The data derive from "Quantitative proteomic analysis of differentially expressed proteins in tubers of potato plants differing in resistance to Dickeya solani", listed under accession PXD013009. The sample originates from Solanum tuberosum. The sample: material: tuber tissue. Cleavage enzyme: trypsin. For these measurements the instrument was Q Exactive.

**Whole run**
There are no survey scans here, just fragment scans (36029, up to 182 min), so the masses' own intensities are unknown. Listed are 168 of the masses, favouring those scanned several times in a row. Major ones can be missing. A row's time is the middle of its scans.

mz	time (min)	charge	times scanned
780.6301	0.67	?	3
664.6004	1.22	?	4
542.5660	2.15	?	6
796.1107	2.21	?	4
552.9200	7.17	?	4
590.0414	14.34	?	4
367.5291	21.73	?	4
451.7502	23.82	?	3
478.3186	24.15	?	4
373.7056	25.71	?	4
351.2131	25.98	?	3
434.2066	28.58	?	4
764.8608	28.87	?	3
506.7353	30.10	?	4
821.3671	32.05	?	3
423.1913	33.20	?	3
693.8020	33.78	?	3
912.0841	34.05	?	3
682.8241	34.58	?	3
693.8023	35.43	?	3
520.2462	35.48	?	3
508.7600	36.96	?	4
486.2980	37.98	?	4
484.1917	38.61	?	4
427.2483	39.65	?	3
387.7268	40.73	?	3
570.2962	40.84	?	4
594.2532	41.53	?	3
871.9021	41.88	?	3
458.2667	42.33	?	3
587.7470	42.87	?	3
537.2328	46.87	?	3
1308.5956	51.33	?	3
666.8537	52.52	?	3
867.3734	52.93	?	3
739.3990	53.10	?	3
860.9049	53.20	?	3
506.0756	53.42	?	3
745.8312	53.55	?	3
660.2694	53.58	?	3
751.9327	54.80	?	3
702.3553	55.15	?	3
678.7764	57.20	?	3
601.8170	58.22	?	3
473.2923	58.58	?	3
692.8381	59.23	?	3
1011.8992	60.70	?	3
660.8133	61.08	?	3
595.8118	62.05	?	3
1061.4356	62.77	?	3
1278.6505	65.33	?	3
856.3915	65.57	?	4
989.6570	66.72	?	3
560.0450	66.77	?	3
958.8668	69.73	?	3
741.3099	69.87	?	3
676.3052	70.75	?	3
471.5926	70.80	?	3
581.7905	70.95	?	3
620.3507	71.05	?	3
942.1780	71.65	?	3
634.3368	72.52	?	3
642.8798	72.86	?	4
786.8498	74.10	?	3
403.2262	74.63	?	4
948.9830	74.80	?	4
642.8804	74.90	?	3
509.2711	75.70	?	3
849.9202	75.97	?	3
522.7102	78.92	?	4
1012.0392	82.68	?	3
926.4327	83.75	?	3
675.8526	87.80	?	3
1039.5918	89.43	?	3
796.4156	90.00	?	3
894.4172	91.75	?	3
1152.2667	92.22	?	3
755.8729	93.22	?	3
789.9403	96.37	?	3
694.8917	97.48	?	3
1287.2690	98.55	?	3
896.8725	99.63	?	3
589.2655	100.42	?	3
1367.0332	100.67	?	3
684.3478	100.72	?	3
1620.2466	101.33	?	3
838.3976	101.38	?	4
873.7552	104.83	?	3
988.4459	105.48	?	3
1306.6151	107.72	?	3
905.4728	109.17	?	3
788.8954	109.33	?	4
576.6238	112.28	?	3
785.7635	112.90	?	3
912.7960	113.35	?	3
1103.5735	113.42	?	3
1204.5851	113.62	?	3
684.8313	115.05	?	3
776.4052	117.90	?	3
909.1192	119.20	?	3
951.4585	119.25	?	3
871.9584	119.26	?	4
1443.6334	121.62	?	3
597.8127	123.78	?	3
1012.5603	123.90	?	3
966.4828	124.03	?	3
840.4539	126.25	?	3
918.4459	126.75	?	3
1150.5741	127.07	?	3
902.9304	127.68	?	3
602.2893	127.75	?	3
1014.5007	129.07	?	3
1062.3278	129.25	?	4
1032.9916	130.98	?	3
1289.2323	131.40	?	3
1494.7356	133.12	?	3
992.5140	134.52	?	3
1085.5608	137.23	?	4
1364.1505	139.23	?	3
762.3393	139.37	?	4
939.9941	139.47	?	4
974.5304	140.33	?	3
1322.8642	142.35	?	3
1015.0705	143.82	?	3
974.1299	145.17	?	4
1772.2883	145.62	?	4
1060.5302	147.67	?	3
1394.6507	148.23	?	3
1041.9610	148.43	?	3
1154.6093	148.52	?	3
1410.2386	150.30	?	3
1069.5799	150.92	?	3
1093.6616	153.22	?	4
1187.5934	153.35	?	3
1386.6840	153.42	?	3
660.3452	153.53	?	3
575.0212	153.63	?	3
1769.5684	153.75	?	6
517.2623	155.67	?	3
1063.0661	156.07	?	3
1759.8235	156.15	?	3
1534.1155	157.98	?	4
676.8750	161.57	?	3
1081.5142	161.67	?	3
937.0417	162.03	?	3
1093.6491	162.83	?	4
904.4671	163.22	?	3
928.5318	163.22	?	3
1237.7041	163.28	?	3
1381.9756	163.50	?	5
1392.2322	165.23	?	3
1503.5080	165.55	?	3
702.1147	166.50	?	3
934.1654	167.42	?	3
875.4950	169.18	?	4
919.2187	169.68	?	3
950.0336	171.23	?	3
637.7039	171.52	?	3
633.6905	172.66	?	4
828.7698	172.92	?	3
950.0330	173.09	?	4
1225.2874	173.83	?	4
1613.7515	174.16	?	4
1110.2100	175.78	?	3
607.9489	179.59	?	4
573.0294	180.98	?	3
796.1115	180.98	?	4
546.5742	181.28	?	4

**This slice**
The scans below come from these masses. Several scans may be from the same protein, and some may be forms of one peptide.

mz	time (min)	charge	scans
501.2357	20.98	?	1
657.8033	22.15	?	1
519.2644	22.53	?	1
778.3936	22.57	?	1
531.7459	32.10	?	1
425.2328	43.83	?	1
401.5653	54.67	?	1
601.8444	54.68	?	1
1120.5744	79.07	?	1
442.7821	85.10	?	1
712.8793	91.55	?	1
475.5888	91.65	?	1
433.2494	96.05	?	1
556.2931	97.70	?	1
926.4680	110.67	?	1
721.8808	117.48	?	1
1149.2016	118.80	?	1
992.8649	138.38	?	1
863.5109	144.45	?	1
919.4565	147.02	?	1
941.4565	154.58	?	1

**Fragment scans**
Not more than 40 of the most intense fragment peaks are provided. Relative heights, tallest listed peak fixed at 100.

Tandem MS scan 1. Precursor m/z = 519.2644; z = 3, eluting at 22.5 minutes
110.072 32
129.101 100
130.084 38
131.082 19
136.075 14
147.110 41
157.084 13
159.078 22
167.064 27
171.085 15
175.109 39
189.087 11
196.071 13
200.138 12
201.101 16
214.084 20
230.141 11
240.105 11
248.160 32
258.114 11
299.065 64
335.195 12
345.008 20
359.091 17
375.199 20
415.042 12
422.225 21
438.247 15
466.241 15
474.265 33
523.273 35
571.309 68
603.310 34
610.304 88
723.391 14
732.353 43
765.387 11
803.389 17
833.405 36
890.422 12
Candidate peptides:
#1 LKDSSSTNISTSSTK (prob. 90%)
From: 1,4-alpha-glucan branching enzyme (M1AM70)
Ions assigned: 248.160 -> y2+ +TK, 335.195 -> y3+ +S, 422.225 -> y4+ +S, 523.273 -> y5+ +T, 610.304 -> y6+ +S, 723.391 -> y7+ +I, 833.405 -> b8+, 129.101 -> y1-H2O+, 130.084 -> y1-NH3+
Likely also present: GSSAEEVAER, 2+, precursor 517.74. Ions: 375.199 -> y3+, 474.265 -> y4+, 603.310 -> y5+, 732.353 -> y6+, 803.389 -> y7+, 890.422 -> y8+

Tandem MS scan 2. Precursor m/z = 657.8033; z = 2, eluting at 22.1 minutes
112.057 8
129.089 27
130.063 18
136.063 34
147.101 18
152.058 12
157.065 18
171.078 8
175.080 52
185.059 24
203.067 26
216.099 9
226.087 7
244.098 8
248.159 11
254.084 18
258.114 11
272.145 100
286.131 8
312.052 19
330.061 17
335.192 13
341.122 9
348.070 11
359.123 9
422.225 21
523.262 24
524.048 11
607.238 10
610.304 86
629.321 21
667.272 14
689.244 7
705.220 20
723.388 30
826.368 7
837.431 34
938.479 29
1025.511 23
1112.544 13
Relative to scan 1, this peptide measures about 241.18 Da lighter. Recurring here: that scan's y2+, y3+, y4+, y6+ and y7+.
Candidate peptides:
#1 DSSSTNISTSSTK (prob. 99%)
From: 1,4-alpha-glucan branching enzyme (M1AM70)
Ions assigned: 248.159 -> y2+ +TK, 335.192 -> y3+ +S, 422.225 -> y4+ +S, 610.304 -> y6+ +ST, 723.388 -> y7+ +I, 837.431 -> y8+ +N, 938.479 -> y9+ +T, 1025.511 -> y10+ +S, 1112.544 -> y11+ +S, 203.067 -> b2+ +DS, 185.059 -> b2-H2O+, 359.123 -> b4-H2O+

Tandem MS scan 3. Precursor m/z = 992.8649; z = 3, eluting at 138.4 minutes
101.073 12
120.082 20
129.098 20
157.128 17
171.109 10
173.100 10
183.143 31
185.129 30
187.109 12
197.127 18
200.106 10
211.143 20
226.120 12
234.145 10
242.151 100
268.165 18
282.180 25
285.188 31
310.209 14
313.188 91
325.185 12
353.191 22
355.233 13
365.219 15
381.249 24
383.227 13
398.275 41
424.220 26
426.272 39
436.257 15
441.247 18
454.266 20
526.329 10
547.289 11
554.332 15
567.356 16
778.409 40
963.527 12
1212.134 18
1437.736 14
Candidate peptides:
#1 AGLALQPIATALFANSPFTEGKPNGYLSK (prob. 90%)
From: Glutamate--cysteine ligase, chloroplastic (KY290_034826, A0ABQ7U650)
Ions assigned: 234.145 -> y2+ +SK, 778.409 -> y7+, 963.527 -> y9+ +GK, 1437.736 -> y13+, 1212.134 -> y23++, 242.151 -> b3+ +AGL, 313.188 -> b4+ +A, 426.272 -> b5+ +L, 554.332 -> b6+ +Q, 398.275 -> a5+, 282.180 -> int(PIA), 355.233 -> int(GLAL), 383.227 -> int(PIAT), 454.266 -> int(PIATA), 120.082 -> Imm-F

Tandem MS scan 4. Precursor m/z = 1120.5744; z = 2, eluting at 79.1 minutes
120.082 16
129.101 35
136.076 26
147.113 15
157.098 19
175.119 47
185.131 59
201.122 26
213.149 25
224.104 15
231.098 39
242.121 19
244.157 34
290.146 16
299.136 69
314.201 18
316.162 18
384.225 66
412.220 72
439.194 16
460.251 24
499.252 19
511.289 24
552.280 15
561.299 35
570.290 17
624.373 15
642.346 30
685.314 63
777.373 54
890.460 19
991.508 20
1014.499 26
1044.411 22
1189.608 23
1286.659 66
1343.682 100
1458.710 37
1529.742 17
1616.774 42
Candidate peptides:
#1 VLPSGGISADGPPTTLSETGIDR (prob. 99%)
From: Sorting and assembly machinery (Sam50) protein (LOC102601164, M1CZK6)
Ions assigned: 175.119 -> y1+ +R, 290.146 -> y2+ +D, 460.251 -> y4+ +GI, 561.299 -> y5+ +T, 777.373 -> y7+ +SE, 890.460 -> y8+ +L, 991.508 -> y9+ +T, 1189.608 -> y11+ +PT, 1286.659 -> y12+ +P, 1343.682 -> y13+ +G, 1458.710 -> y14+ +D, 1529.742 -> y15+ +A, 1616.774 -> y16+ +S, 1014.499 -> y21++, 511.289 -> b6+, 624.373 -> b7+ +I, 201.122 -> int(IS), 231.098 -> int(ET), 299.136 -> int(PSGG), 412.220 -> int(PSGGI), 499.252 -> int(PSGGIS)

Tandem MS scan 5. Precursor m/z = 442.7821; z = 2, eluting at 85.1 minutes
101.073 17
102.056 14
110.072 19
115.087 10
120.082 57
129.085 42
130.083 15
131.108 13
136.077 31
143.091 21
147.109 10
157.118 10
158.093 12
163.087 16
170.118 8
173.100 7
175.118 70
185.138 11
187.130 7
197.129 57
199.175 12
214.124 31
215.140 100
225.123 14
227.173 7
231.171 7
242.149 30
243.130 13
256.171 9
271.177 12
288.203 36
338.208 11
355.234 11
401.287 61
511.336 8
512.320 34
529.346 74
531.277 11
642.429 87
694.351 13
Candidate peptides:
#1 EILQLLR (prob. 98%)
From: Sorting and assembly machinery (Sam50) protein (LOC102601164, M1CZK6)
Ions assigned: 175.118 -> y1+ +R, 288.203 -> y2+ +L, 401.287 -> y3+ +L, 529.346 -> y4+ +Q, 642.429 -> y5+ +L, 243.130 -> b2+ +EI, 158.093 -> y1-NH3+, 271.177 -> y2-NH3+, 511.336 -> y4-H2O+, 512.320 -> y4-NH3+, 225.123 -> b2-H2O+, 338.208 -> b3-H2O+, 102.056 -> a1+, 215.140 -> a2+, 227.173 -> int(IL), 242.149 -> int(LQ), 355.234 -> int(ILQ)

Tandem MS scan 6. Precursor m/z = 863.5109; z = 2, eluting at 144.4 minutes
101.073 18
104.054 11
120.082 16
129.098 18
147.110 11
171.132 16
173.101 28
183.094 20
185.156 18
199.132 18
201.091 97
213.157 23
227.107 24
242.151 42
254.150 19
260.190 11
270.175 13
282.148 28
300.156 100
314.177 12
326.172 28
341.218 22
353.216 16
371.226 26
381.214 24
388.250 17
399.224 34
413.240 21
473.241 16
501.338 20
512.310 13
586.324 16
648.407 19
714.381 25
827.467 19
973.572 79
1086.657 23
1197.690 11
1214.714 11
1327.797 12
Candidate peptides:
#1 EAVVLQLPEVFLQIK (prob. 99%)
From: MI domain-containing protein (KY290_011524, A0ABQ7W0X3)
Ions assigned: 147.110 -> y1+ +K, 501.338 -> y4+ +LQI, 648.407 -> y5+ +F, 973.572 -> y8+ +PEV, 1086.657 -> y9+ +L, 1214.714 -> y10+ +Q, 1327.797 -> y11+ +L, 300.156 -> b3+ +EAV, 399.224 -> b4+ +V, 512.310 -> b5+ +L, 371.226 -> y3-NH3+, 1197.690 -> y10-NH3+, 282.148 -> b3-H2O+, 381.214 -> b4-H2O+, 242.151 -> int(LQ), 326.172 -> int(PEV), 341.218 -> int(VLQ), 473.241 -> int(PEVF), 586.324 -> int(PEVFL), 714.381 -> int(PEVFLQ), 120.082 -> Imm-F

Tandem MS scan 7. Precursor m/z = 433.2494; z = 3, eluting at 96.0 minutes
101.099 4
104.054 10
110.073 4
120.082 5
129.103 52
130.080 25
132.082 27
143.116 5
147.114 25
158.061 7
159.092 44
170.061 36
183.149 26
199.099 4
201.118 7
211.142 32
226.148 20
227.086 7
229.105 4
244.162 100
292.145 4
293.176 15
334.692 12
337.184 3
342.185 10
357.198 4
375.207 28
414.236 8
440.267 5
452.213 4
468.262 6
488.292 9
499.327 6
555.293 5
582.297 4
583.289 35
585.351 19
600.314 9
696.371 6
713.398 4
Candidate peptides:
#1 WGLKDIPIMPK (prob. 99%)
From: Glutamate--cysteine ligase, chloroplastic (KY290_034826, A0ABQ7U650)
Ions assigned: 147.114 -> y1+ +K, 244.162 -> y2+ +P, 375.207 -> y3+ +M, 488.292 -> y4+ +I, 585.351 -> y5+ +P, 293.176 -> y5++, 357.198 -> b3+ +WGL, 600.314 -> b5+ +KD, 713.398 -> b6+ +I, 129.103 -> y1-H2O+, 468.262 -> b4-NH3+, 582.297 -> b5-H2O+, 583.289 -> b5-NH3+, 292.145 -> b5-NH3++, 696.371 -> b6-NH3+, 342.185 -> int(PIM), 414.236 -> int(GLKD), 104.054 -> Imm-M, 159.092 -> Imm-W

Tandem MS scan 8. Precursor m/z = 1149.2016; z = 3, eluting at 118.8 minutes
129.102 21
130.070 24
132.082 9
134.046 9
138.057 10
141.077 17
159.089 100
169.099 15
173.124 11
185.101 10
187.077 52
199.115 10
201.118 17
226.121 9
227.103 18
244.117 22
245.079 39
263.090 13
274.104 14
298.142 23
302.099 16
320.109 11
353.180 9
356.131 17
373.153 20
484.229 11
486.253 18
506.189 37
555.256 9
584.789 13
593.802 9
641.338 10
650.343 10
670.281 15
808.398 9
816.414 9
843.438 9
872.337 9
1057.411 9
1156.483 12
Candidate peptides:
#1 DKELKDSPSVSIISDAVPAEWADSDANVWGED (prob. 90%)
From: 1,4-alpha-glucan branching enzyme (M1AM70)
Ions assigned: 134.046 -> y1+ +D, 263.090 -> y2+ +E, 320.109 -> y3+ +G, 506.189 -> y4+ +W, 486.253 -> b4+, 816.414 -> b7+ +KDS, 593.802 -> b11++, 650.343 -> b12++ +I, 843.438 -> b16++, 245.079 -> y2-H2O+, 302.099 -> y3-H2O+, 226.121 -> b2-H2O+, 227.103 -> b2-NH3+, 584.789 -> b11-H2O++, 641.338 -> b12-H2O++, 169.099 -> int(PA), 274.104 -> int(SDA), 298.142 -> int(PAE), 373.153 -> int(WAD), 555.256 -> int(PAEWA), 670.281 -> int(PAEWAD), 159.089 -> Imm-W

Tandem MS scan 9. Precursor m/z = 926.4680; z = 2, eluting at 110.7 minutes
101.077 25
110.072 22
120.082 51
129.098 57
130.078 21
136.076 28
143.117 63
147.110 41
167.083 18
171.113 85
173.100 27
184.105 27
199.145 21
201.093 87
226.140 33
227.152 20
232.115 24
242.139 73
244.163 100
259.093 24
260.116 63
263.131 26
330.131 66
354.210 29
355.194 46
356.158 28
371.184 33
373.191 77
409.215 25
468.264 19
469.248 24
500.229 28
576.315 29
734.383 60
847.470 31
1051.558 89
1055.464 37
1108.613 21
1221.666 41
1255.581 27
Candidate peptides:
#1 AVAEEMGIGFLGTGFQPK (prob. 90%)
From: Glutamate--cysteine ligase, chloroplastic (KY290_034826, A0ABQ7U650)
Ions assigned: 244.163 -> y2+ +PK, 576.315 -> y5+ +GFQ, 734.383 -> y7+ +GT, 847.470 -> y8+ +L, 1051.558 -> y10+ +GF, 1221.666 -> y12+ +GI, 171.113 -> b2+ +AV, 500.229 -> b5+ +AEE, 355.194 -> y3-NH3+, 143.117 -> a2+, 330.131 -> int(AEE), 120.082 -> Imm-F

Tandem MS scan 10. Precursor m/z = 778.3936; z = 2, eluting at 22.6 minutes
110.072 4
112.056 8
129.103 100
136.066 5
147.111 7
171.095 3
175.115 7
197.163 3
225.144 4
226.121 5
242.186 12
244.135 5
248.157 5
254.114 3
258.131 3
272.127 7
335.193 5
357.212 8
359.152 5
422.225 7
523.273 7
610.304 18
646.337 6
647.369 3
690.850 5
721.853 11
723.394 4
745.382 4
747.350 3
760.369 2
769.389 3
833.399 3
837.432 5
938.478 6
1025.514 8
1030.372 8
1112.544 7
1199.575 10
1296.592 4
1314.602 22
Same neutral mass as scan 1, in a different charge state and at about the same time. Shared peaks include scan 1's b8+, y3+, y4+, y5+, y6+ and y7+.
Candidate peptides:
#1 LKDSSSTNISTSSTK (prob. 99%)
From: 1,4-alpha-glucan branching enzyme (M1AM70)
Ions assigned: 147.111 -> y1+ +K, 335.193 -> y3+ +ST, 422.225 -> y4+ +S, 523.273 -> y5+ +T, 610.304 -> y6+ +S, 723.394 -> y7+ +I, 837.432 -> y8+ +N, 938.478 -> y9+ +T, 1025.514 -> y10+ +S, 1112.544 -> y11+ +S, 1199.575 -> y12+ +S, 1314.602 -> y13+ +D, 721.853 -> y14++ +K, 242.186 -> b2+ +LK, 357.212 -> b3+ +D, 833.399 -> b8+, 129.103 -> y1-H2O+, 1296.592 -> y13-H2O+, 769.389 -> prec-H2O++

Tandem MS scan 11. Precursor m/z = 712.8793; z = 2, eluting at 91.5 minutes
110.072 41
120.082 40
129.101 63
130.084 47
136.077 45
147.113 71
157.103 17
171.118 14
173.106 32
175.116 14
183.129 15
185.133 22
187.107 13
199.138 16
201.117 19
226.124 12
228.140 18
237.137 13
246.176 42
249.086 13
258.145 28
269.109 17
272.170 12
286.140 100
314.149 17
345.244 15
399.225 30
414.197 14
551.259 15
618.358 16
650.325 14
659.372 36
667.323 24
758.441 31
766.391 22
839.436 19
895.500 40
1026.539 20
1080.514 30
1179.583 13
Candidate peptides:
#1 DGLLMHVAQDVVK (prob. 99%)
From: Glutamate--cysteine ligase, chloroplastic (KY290_034826, A0ABQ7U650)
Ions assigned: 147.113 -> y1+ +K, 659.372 -> y6+, 758.441 -> y7+ +V, 895.500 -> y8+ +H, 1026.539 -> y9+ +M, 286.140 -> b3+ +DGL, 399.225 -> b4+ +L, 667.323 -> b6+ +MH, 766.391 -> b7+ +V, 1080.514 -> b10+ +AQD, 1179.583 -> b11+ +V, 129.101 -> y1-H2O+, 130.084 -> y1-NH3+, 258.145 -> a3+, 237.137 -> int(HV), 269.109 -> int(MH), 414.197 -> int(VAQD), 110.072 -> Imm-H

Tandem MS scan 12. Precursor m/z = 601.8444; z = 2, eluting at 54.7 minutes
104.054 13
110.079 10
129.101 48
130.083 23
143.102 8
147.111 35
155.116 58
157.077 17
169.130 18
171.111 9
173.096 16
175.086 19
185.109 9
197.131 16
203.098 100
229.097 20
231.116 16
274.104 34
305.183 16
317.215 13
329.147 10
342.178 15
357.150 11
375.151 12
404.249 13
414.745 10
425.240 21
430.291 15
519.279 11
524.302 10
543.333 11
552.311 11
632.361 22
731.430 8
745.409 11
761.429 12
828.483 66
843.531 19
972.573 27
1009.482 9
Candidate peptides:
#1 VMEGDKIIGLK (prob. 99%)
From: Glutamate--cysteine ligase, chloroplastic (KY290_034826, A0ABQ7U650)
Ions assigned: 147.111 -> y1+ +K, 317.215 -> y3+ +GL, 843.531 -> y8+, 972.573 -> y9+ +E, 552.311 -> y10++ +M, 231.116 -> b2+ +VM, 129.101 -> y1-H2O+, 104.054 -> Imm-M

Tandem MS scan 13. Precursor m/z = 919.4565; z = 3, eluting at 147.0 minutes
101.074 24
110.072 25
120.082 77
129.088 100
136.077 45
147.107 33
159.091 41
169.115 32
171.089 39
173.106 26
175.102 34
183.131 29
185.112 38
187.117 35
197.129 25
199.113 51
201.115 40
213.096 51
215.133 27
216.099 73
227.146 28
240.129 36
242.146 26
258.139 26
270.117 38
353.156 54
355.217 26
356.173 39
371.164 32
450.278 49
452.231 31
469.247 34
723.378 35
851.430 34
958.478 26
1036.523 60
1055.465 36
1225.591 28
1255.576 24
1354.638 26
Candidate peptides:
#1 TNPDGTVGVTISFLESTWQSADKFR (prob. 90%)
From: Sorting and assembly machinery (Sam50) protein (LOC102601164, M1CZK6)
Ions assigned: 450.278 -> y3+ +KFR, 723.378 -> y6+ +SAD, 851.430 -> y7+ +Q, 1225.591 -> y10+ +STW, 1354.638 -> y11+ +E, 958.478 -> y16++, 1036.523 -> y18++ +GV, 216.099 -> b2+ +TN, 120.082 -> Imm-F, 159.091 -> Imm-W

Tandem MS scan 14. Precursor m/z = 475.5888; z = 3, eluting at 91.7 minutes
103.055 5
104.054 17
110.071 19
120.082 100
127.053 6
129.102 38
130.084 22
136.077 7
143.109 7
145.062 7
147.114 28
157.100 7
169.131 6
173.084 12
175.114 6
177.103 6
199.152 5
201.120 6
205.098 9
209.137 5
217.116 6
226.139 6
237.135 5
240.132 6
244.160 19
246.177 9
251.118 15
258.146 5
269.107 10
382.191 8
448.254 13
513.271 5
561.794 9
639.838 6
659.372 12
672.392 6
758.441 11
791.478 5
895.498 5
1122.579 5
The same neutral mass as scan 11, in a different charge state and at about the same time. Recurring here: that scan's y1+, y6+, y7+ and y8+.
Candidate peptides:
#1 DGLLMHVAQDVVK (prob. 90%)
From: Glutamate--cysteine ligase, chloroplastic (KY290_034826, A0ABQ7U650)
Ions assigned: 147.114 -> y1+ +K, 246.177 -> y2+ +V, 659.372 -> y6+, 758.441 -> y7+ +V, 895.498 -> y8+ +H, 448.254 -> y8++, 639.838 -> b12++, 129.102 -> y1-H2O+, 130.084 -> y1-NH3+, 145.062 -> a2+, 258.146 -> a3+, 382.191 -> int(LMH), 104.054 -> Imm-M, 110.071 -> Imm-H

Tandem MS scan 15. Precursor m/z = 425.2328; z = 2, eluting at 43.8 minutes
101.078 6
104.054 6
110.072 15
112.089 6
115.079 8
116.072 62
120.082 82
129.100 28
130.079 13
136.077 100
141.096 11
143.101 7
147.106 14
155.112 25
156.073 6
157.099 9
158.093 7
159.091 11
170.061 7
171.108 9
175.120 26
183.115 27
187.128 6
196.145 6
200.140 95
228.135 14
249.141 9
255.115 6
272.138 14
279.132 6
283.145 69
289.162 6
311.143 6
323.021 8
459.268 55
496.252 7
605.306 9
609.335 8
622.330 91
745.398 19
Candidate peptides:
#1 NLYGLNR (prob. 95%)
From: Sorting and assembly machinery (Sam50) protein (LOC102601164, M1CZK6)
Ions assigned: 175.120 -> y1+ +R, 289.162 -> y2+ +N, 459.268 -> y4+ +GL, 622.330 -> y5+ +Y, 228.135 -> b2+ +NL, 158.093 -> y1-NH3+, 272.138 -> y2-NH3+, 605.306 -> y5-NH3+, 200.140 -> a2+, 112.089 -> Imm-R-NH3, 136.077 -> Imm-Y

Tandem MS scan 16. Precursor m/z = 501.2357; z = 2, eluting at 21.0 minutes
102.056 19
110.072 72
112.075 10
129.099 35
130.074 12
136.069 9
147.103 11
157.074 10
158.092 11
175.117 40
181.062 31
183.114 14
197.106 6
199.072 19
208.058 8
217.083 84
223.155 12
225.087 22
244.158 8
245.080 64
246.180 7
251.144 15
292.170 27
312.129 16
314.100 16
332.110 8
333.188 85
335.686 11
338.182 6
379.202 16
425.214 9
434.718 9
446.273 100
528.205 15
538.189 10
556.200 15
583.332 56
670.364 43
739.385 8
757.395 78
Candidate peptides:
#1 DESSHISAR (prob. 99%)
From: Sorting and assembly machinery (Sam50) protein (LOC102601164, M1CZK6)
Ions assigned: 175.117 -> y1+ +R, 333.188 -> y3+ +SA, 446.273 -> y4+ +I, 583.332 -> y5+ +H, 292.170 -> y5++, 670.364 -> y6+ +S, 335.686 -> y6++, 757.395 -> y7+ +S, 379.202 -> y7++, 245.080 -> b2+ +DE, 332.110 -> b3+ +S, 556.200 -> b5+ +SH, 158.092 -> y1-NH3+, 739.385 -> y7-H2O+, 434.718 -> y8-H2O++, 314.100 -> b3-H2O+, 538.189 -> b5-H2O+, 217.083 -> a2+, 528.205 -> a5+, 312.129 -> int(SSH), 338.182 -> int(SHI), 425.214 -> int(SSHI), 102.056 -> Imm-E, 110.072 -> Imm-H

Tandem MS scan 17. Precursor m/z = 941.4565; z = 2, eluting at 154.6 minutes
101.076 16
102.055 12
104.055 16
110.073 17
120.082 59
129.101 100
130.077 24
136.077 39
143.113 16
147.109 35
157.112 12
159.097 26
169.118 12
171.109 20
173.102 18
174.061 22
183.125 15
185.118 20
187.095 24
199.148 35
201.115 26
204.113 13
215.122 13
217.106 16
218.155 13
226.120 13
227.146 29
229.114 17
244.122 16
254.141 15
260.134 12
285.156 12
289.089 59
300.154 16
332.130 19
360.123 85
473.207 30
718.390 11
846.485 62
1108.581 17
Candidate peptides:
#1 [+42.0106]-MDALDSVFDPLRDFAK (prob. 90%)
From: Protein transport protein Sec61 subunit gamma (KY290_018458, A0ABQ7VH77)
Ions assigned: 846.485 -> y7+, 1108.581 -> y9+ +FD, 174.061 -> b1+ +[+42.0106]-M, 289.089 -> b2+ +D, 360.123 -> b3+ +A, 473.207 -> b4+ +L, 129.101 -> y1-H2O+, 332.130 -> a3+, 300.154 -> int(DAL), 104.055 -> Imm-M, 120.082 -> Imm-F

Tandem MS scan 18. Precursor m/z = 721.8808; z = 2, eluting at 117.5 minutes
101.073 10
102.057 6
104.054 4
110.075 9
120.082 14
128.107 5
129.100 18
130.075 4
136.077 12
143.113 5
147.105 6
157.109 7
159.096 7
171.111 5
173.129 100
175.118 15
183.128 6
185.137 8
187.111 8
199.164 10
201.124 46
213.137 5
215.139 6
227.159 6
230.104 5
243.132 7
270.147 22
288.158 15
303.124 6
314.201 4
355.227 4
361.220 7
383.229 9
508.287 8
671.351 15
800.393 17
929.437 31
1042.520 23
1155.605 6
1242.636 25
Candidate peptides:
#1 TVSLLEEYFSVR (prob. 99%)
From: MI domain-containing protein (KY290_011524, A0ABQ7W0X3)
Ions assigned: 175.118 -> y1+ +R, 361.220 -> y3+ +SV, 508.287 -> y4+ +F, 671.351 -> y5+ +Y, 800.393 -> y6+ +E, 929.437 -> y7+ +E, 1042.520 -> y8+ +L, 1155.605 -> y9+ +L, 1242.636 -> y10+ +S, 201.124 -> b2+ +TV, 288.158 -> b3+ +S, 157.109 -> y1-H2O+, 270.147 -> b3-H2O+, 383.229 -> b4-H2O+, 173.129 -> a2+, 215.139 -> int(LE-CO), 243.132 -> int(LE), 120.082 -> Imm-F, 136.077 -> Imm-Y

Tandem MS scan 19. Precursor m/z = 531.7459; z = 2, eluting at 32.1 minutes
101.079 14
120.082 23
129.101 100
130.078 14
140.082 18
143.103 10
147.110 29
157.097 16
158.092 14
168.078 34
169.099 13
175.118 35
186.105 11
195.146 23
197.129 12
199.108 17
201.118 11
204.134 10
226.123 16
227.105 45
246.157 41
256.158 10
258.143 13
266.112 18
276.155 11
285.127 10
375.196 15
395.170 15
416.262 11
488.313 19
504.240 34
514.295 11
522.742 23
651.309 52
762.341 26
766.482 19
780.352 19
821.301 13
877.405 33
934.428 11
Candidate peptides:
#1 QGPEFEEAR (prob. 99%)
From: Tubulin-specific chaperone A (LOC102586133, M1BIV0)
Ions assigned: 175.118 -> y1+ +R, 246.157 -> y2+ +A, 375.196 -> y3+ +E, 504.240 -> y4+ +E, 651.309 -> y5+ +F, 780.352 -> y6+ +E, 877.405 -> y7+ +P, 934.428 -> y8+ +G, 762.341 -> y6-H2O+, 168.078 -> b2-H2O+, 266.112 -> b3-NH3+, 158.092 -> a2+, 522.742 -> prec-H2O++, 120.082 -> Imm-F

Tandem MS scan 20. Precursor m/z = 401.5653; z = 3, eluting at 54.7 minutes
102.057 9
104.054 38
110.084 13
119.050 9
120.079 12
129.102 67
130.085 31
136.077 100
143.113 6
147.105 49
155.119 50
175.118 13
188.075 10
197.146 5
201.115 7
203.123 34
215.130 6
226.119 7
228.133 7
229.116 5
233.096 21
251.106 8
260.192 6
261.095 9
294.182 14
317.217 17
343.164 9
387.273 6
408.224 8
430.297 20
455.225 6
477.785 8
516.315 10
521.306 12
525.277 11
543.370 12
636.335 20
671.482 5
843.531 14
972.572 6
The same neutral mass as scan 12, in a different charge state and at about the same time. The peaks in common include that scan's y3+, y8+ and y9+.
Candidate peptides:
#1 VMEGDKIIGLK (prob. 99%)
From: Glutamate--cysteine ligase, chloroplastic (KY290_034826, A0ABQ7U650)
Ions assigned: 260.192 -> y2+ +LK, 317.217 -> y3+ +G, 430.297 -> y4+ +I, 671.482 -> y6+ +KI, 843.531 -> y8+ +GD, 972.572 -> y9+ +E, 129.102 -> y1-H2O+, 130.085 -> y1-NH3+, 477.785 -> y9-H2O++, 203.123 -> a2+, 104.054 -> Imm-M

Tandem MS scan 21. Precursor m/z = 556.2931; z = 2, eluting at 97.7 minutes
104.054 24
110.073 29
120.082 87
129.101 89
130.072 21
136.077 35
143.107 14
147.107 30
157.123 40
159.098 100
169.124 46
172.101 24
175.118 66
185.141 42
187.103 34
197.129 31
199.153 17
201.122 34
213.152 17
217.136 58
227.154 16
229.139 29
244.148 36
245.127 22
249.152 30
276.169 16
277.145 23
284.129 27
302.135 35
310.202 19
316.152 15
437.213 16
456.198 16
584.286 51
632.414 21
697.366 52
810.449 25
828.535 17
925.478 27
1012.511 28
Candidate peptides:
#1 VSDILFFDR (prob. 99%)
From: Sorting and assembly machinery (Sam50) protein (LOC102601164, M1CZK6)
Ions assigned: 175.118 -> y1+ +R, 437.213 -> y3+ +FD, 584.286 -> y4+ +F, 697.366 -> y5+ +L, 810.449 -> y6+ +I, 925.478 -> y7+ +D, 1012.511 -> y8+ +S, 302.135 -> b3+ +VSD, 284.129 -> b3-H2O+, 316.152 -> int(SDI), 120.082 -> Imm-F

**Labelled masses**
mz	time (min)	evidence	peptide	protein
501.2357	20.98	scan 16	DESSHISAR	Sorting and assembly machinery (Sam50) protein (M1CZK6)
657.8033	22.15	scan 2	DSSSTNISTSSTK	1,4-alpha-glucan branching enzyme (M1AM70)
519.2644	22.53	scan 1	LKDSSSTNISTSSTK	1,4-alpha-glucan branching enzyme (M1AM70)
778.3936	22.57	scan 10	LKDSSSTNISTSSTK	1,4-alpha-glucan branching enzyme (M1AM70)
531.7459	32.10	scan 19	QGPEFEEAR	Tubulin-specific chaperone A (M1BIV0)
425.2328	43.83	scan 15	NLYGLNR	Sorting and assembly machinery (Sam50) protein (M1CZK6)
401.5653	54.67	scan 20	VMEGDKIIGLK	Glutamate--cysteine ligase, chloroplastic (A0ABQ7U650)
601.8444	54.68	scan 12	VMEGDKIIGLK	Glutamate--cysteine ligase, chloroplastic (A0ABQ7U650)
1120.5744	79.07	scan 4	VLPSGGISADGPPTTLSETGIDR	Sorting and assembly machinery (Sam50) protein (M1CZK6)
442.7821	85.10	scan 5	EILQLLR	Sorting and assembly machinery (Sam50) protein (M1CZK6)
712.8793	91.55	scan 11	DGLLMHVAQDVVK	Glutamate--cysteine ligase, chloroplastic (A0ABQ7U650)
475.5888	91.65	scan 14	DGLLMHVAQDVVK	Glutamate--cysteine ligase, chloroplastic (A0ABQ7U650)
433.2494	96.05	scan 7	WGLKDIPIMPK	Glutamate--cysteine ligase, chloroplastic (A0ABQ7U650)
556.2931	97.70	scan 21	VSDILFFDR	Sorting and assembly machinery (Sam50) protein (M1CZK6)
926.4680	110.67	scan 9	AVAEEMGIGFLGTGFQPK	Glutamate--cysteine ligase, chloroplastic (A0ABQ7U650)
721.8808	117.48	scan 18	TVSLLEEYFSVR	MI domain-containing protein (A0ABQ7W0X3)
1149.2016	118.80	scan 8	DKELKDSPSVSIISDAVPAEWADSDANVWGED	1,4-alpha-glucan branching enzyme (M1AM70)
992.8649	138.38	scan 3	AGLALQPIATALFANSPFTEGKPNGYLSK	Glutamate--cysteine ligase, chloroplastic (A0ABQ7U650)
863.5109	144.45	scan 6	EAVVLQLPEVFLQIK	MI domain-containing protein (A0ABQ7W0X3)
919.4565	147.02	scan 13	TNPDGTVGVTISFLESTWQSADKFR	Sorting and assembly machinery (Sam50) protein (M1CZK6)
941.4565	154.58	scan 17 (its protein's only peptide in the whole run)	[+42.0106]-MDALDSVFDPLRDFAK	Protein transport protein Sec61 subunit gamma (A0ABQ7VH77) (rests on one peptide)

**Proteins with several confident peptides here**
- Scans 1, 2, 8 and 10: 3 peptides of 1,4-alpha-glucan branching enzyme (M1AM70). These scans cover residues 809-823 and 883-914 of its 914 residues.
- Scans 3, 7, 9, 11, 12, 14 and 20: 5 peptides of Glutamate--cysteine ligase, chloroplastic (KY290_034826, A0ABQ7U650). These scans cover residues 154-164, 204-232, 277-305 and 461-473 of its 528 residues.
- Scans 4, 5, 13, 15, 16 and 21: 6 peptides of Sorting and assembly machinery (Sam50) protein (LOC102601164, M1CZK6). These scans cover residues 168-176, 227-251, 305-311, 482-488, 588-596 and 600-622 of its 838 residues.
- Scans 6 and 18: 2 peptides of MI domain-containing protein (KY290_011524, A0ABQ7W0X3). These scans cover residues 77-91 and 612-623 of its 773 residues.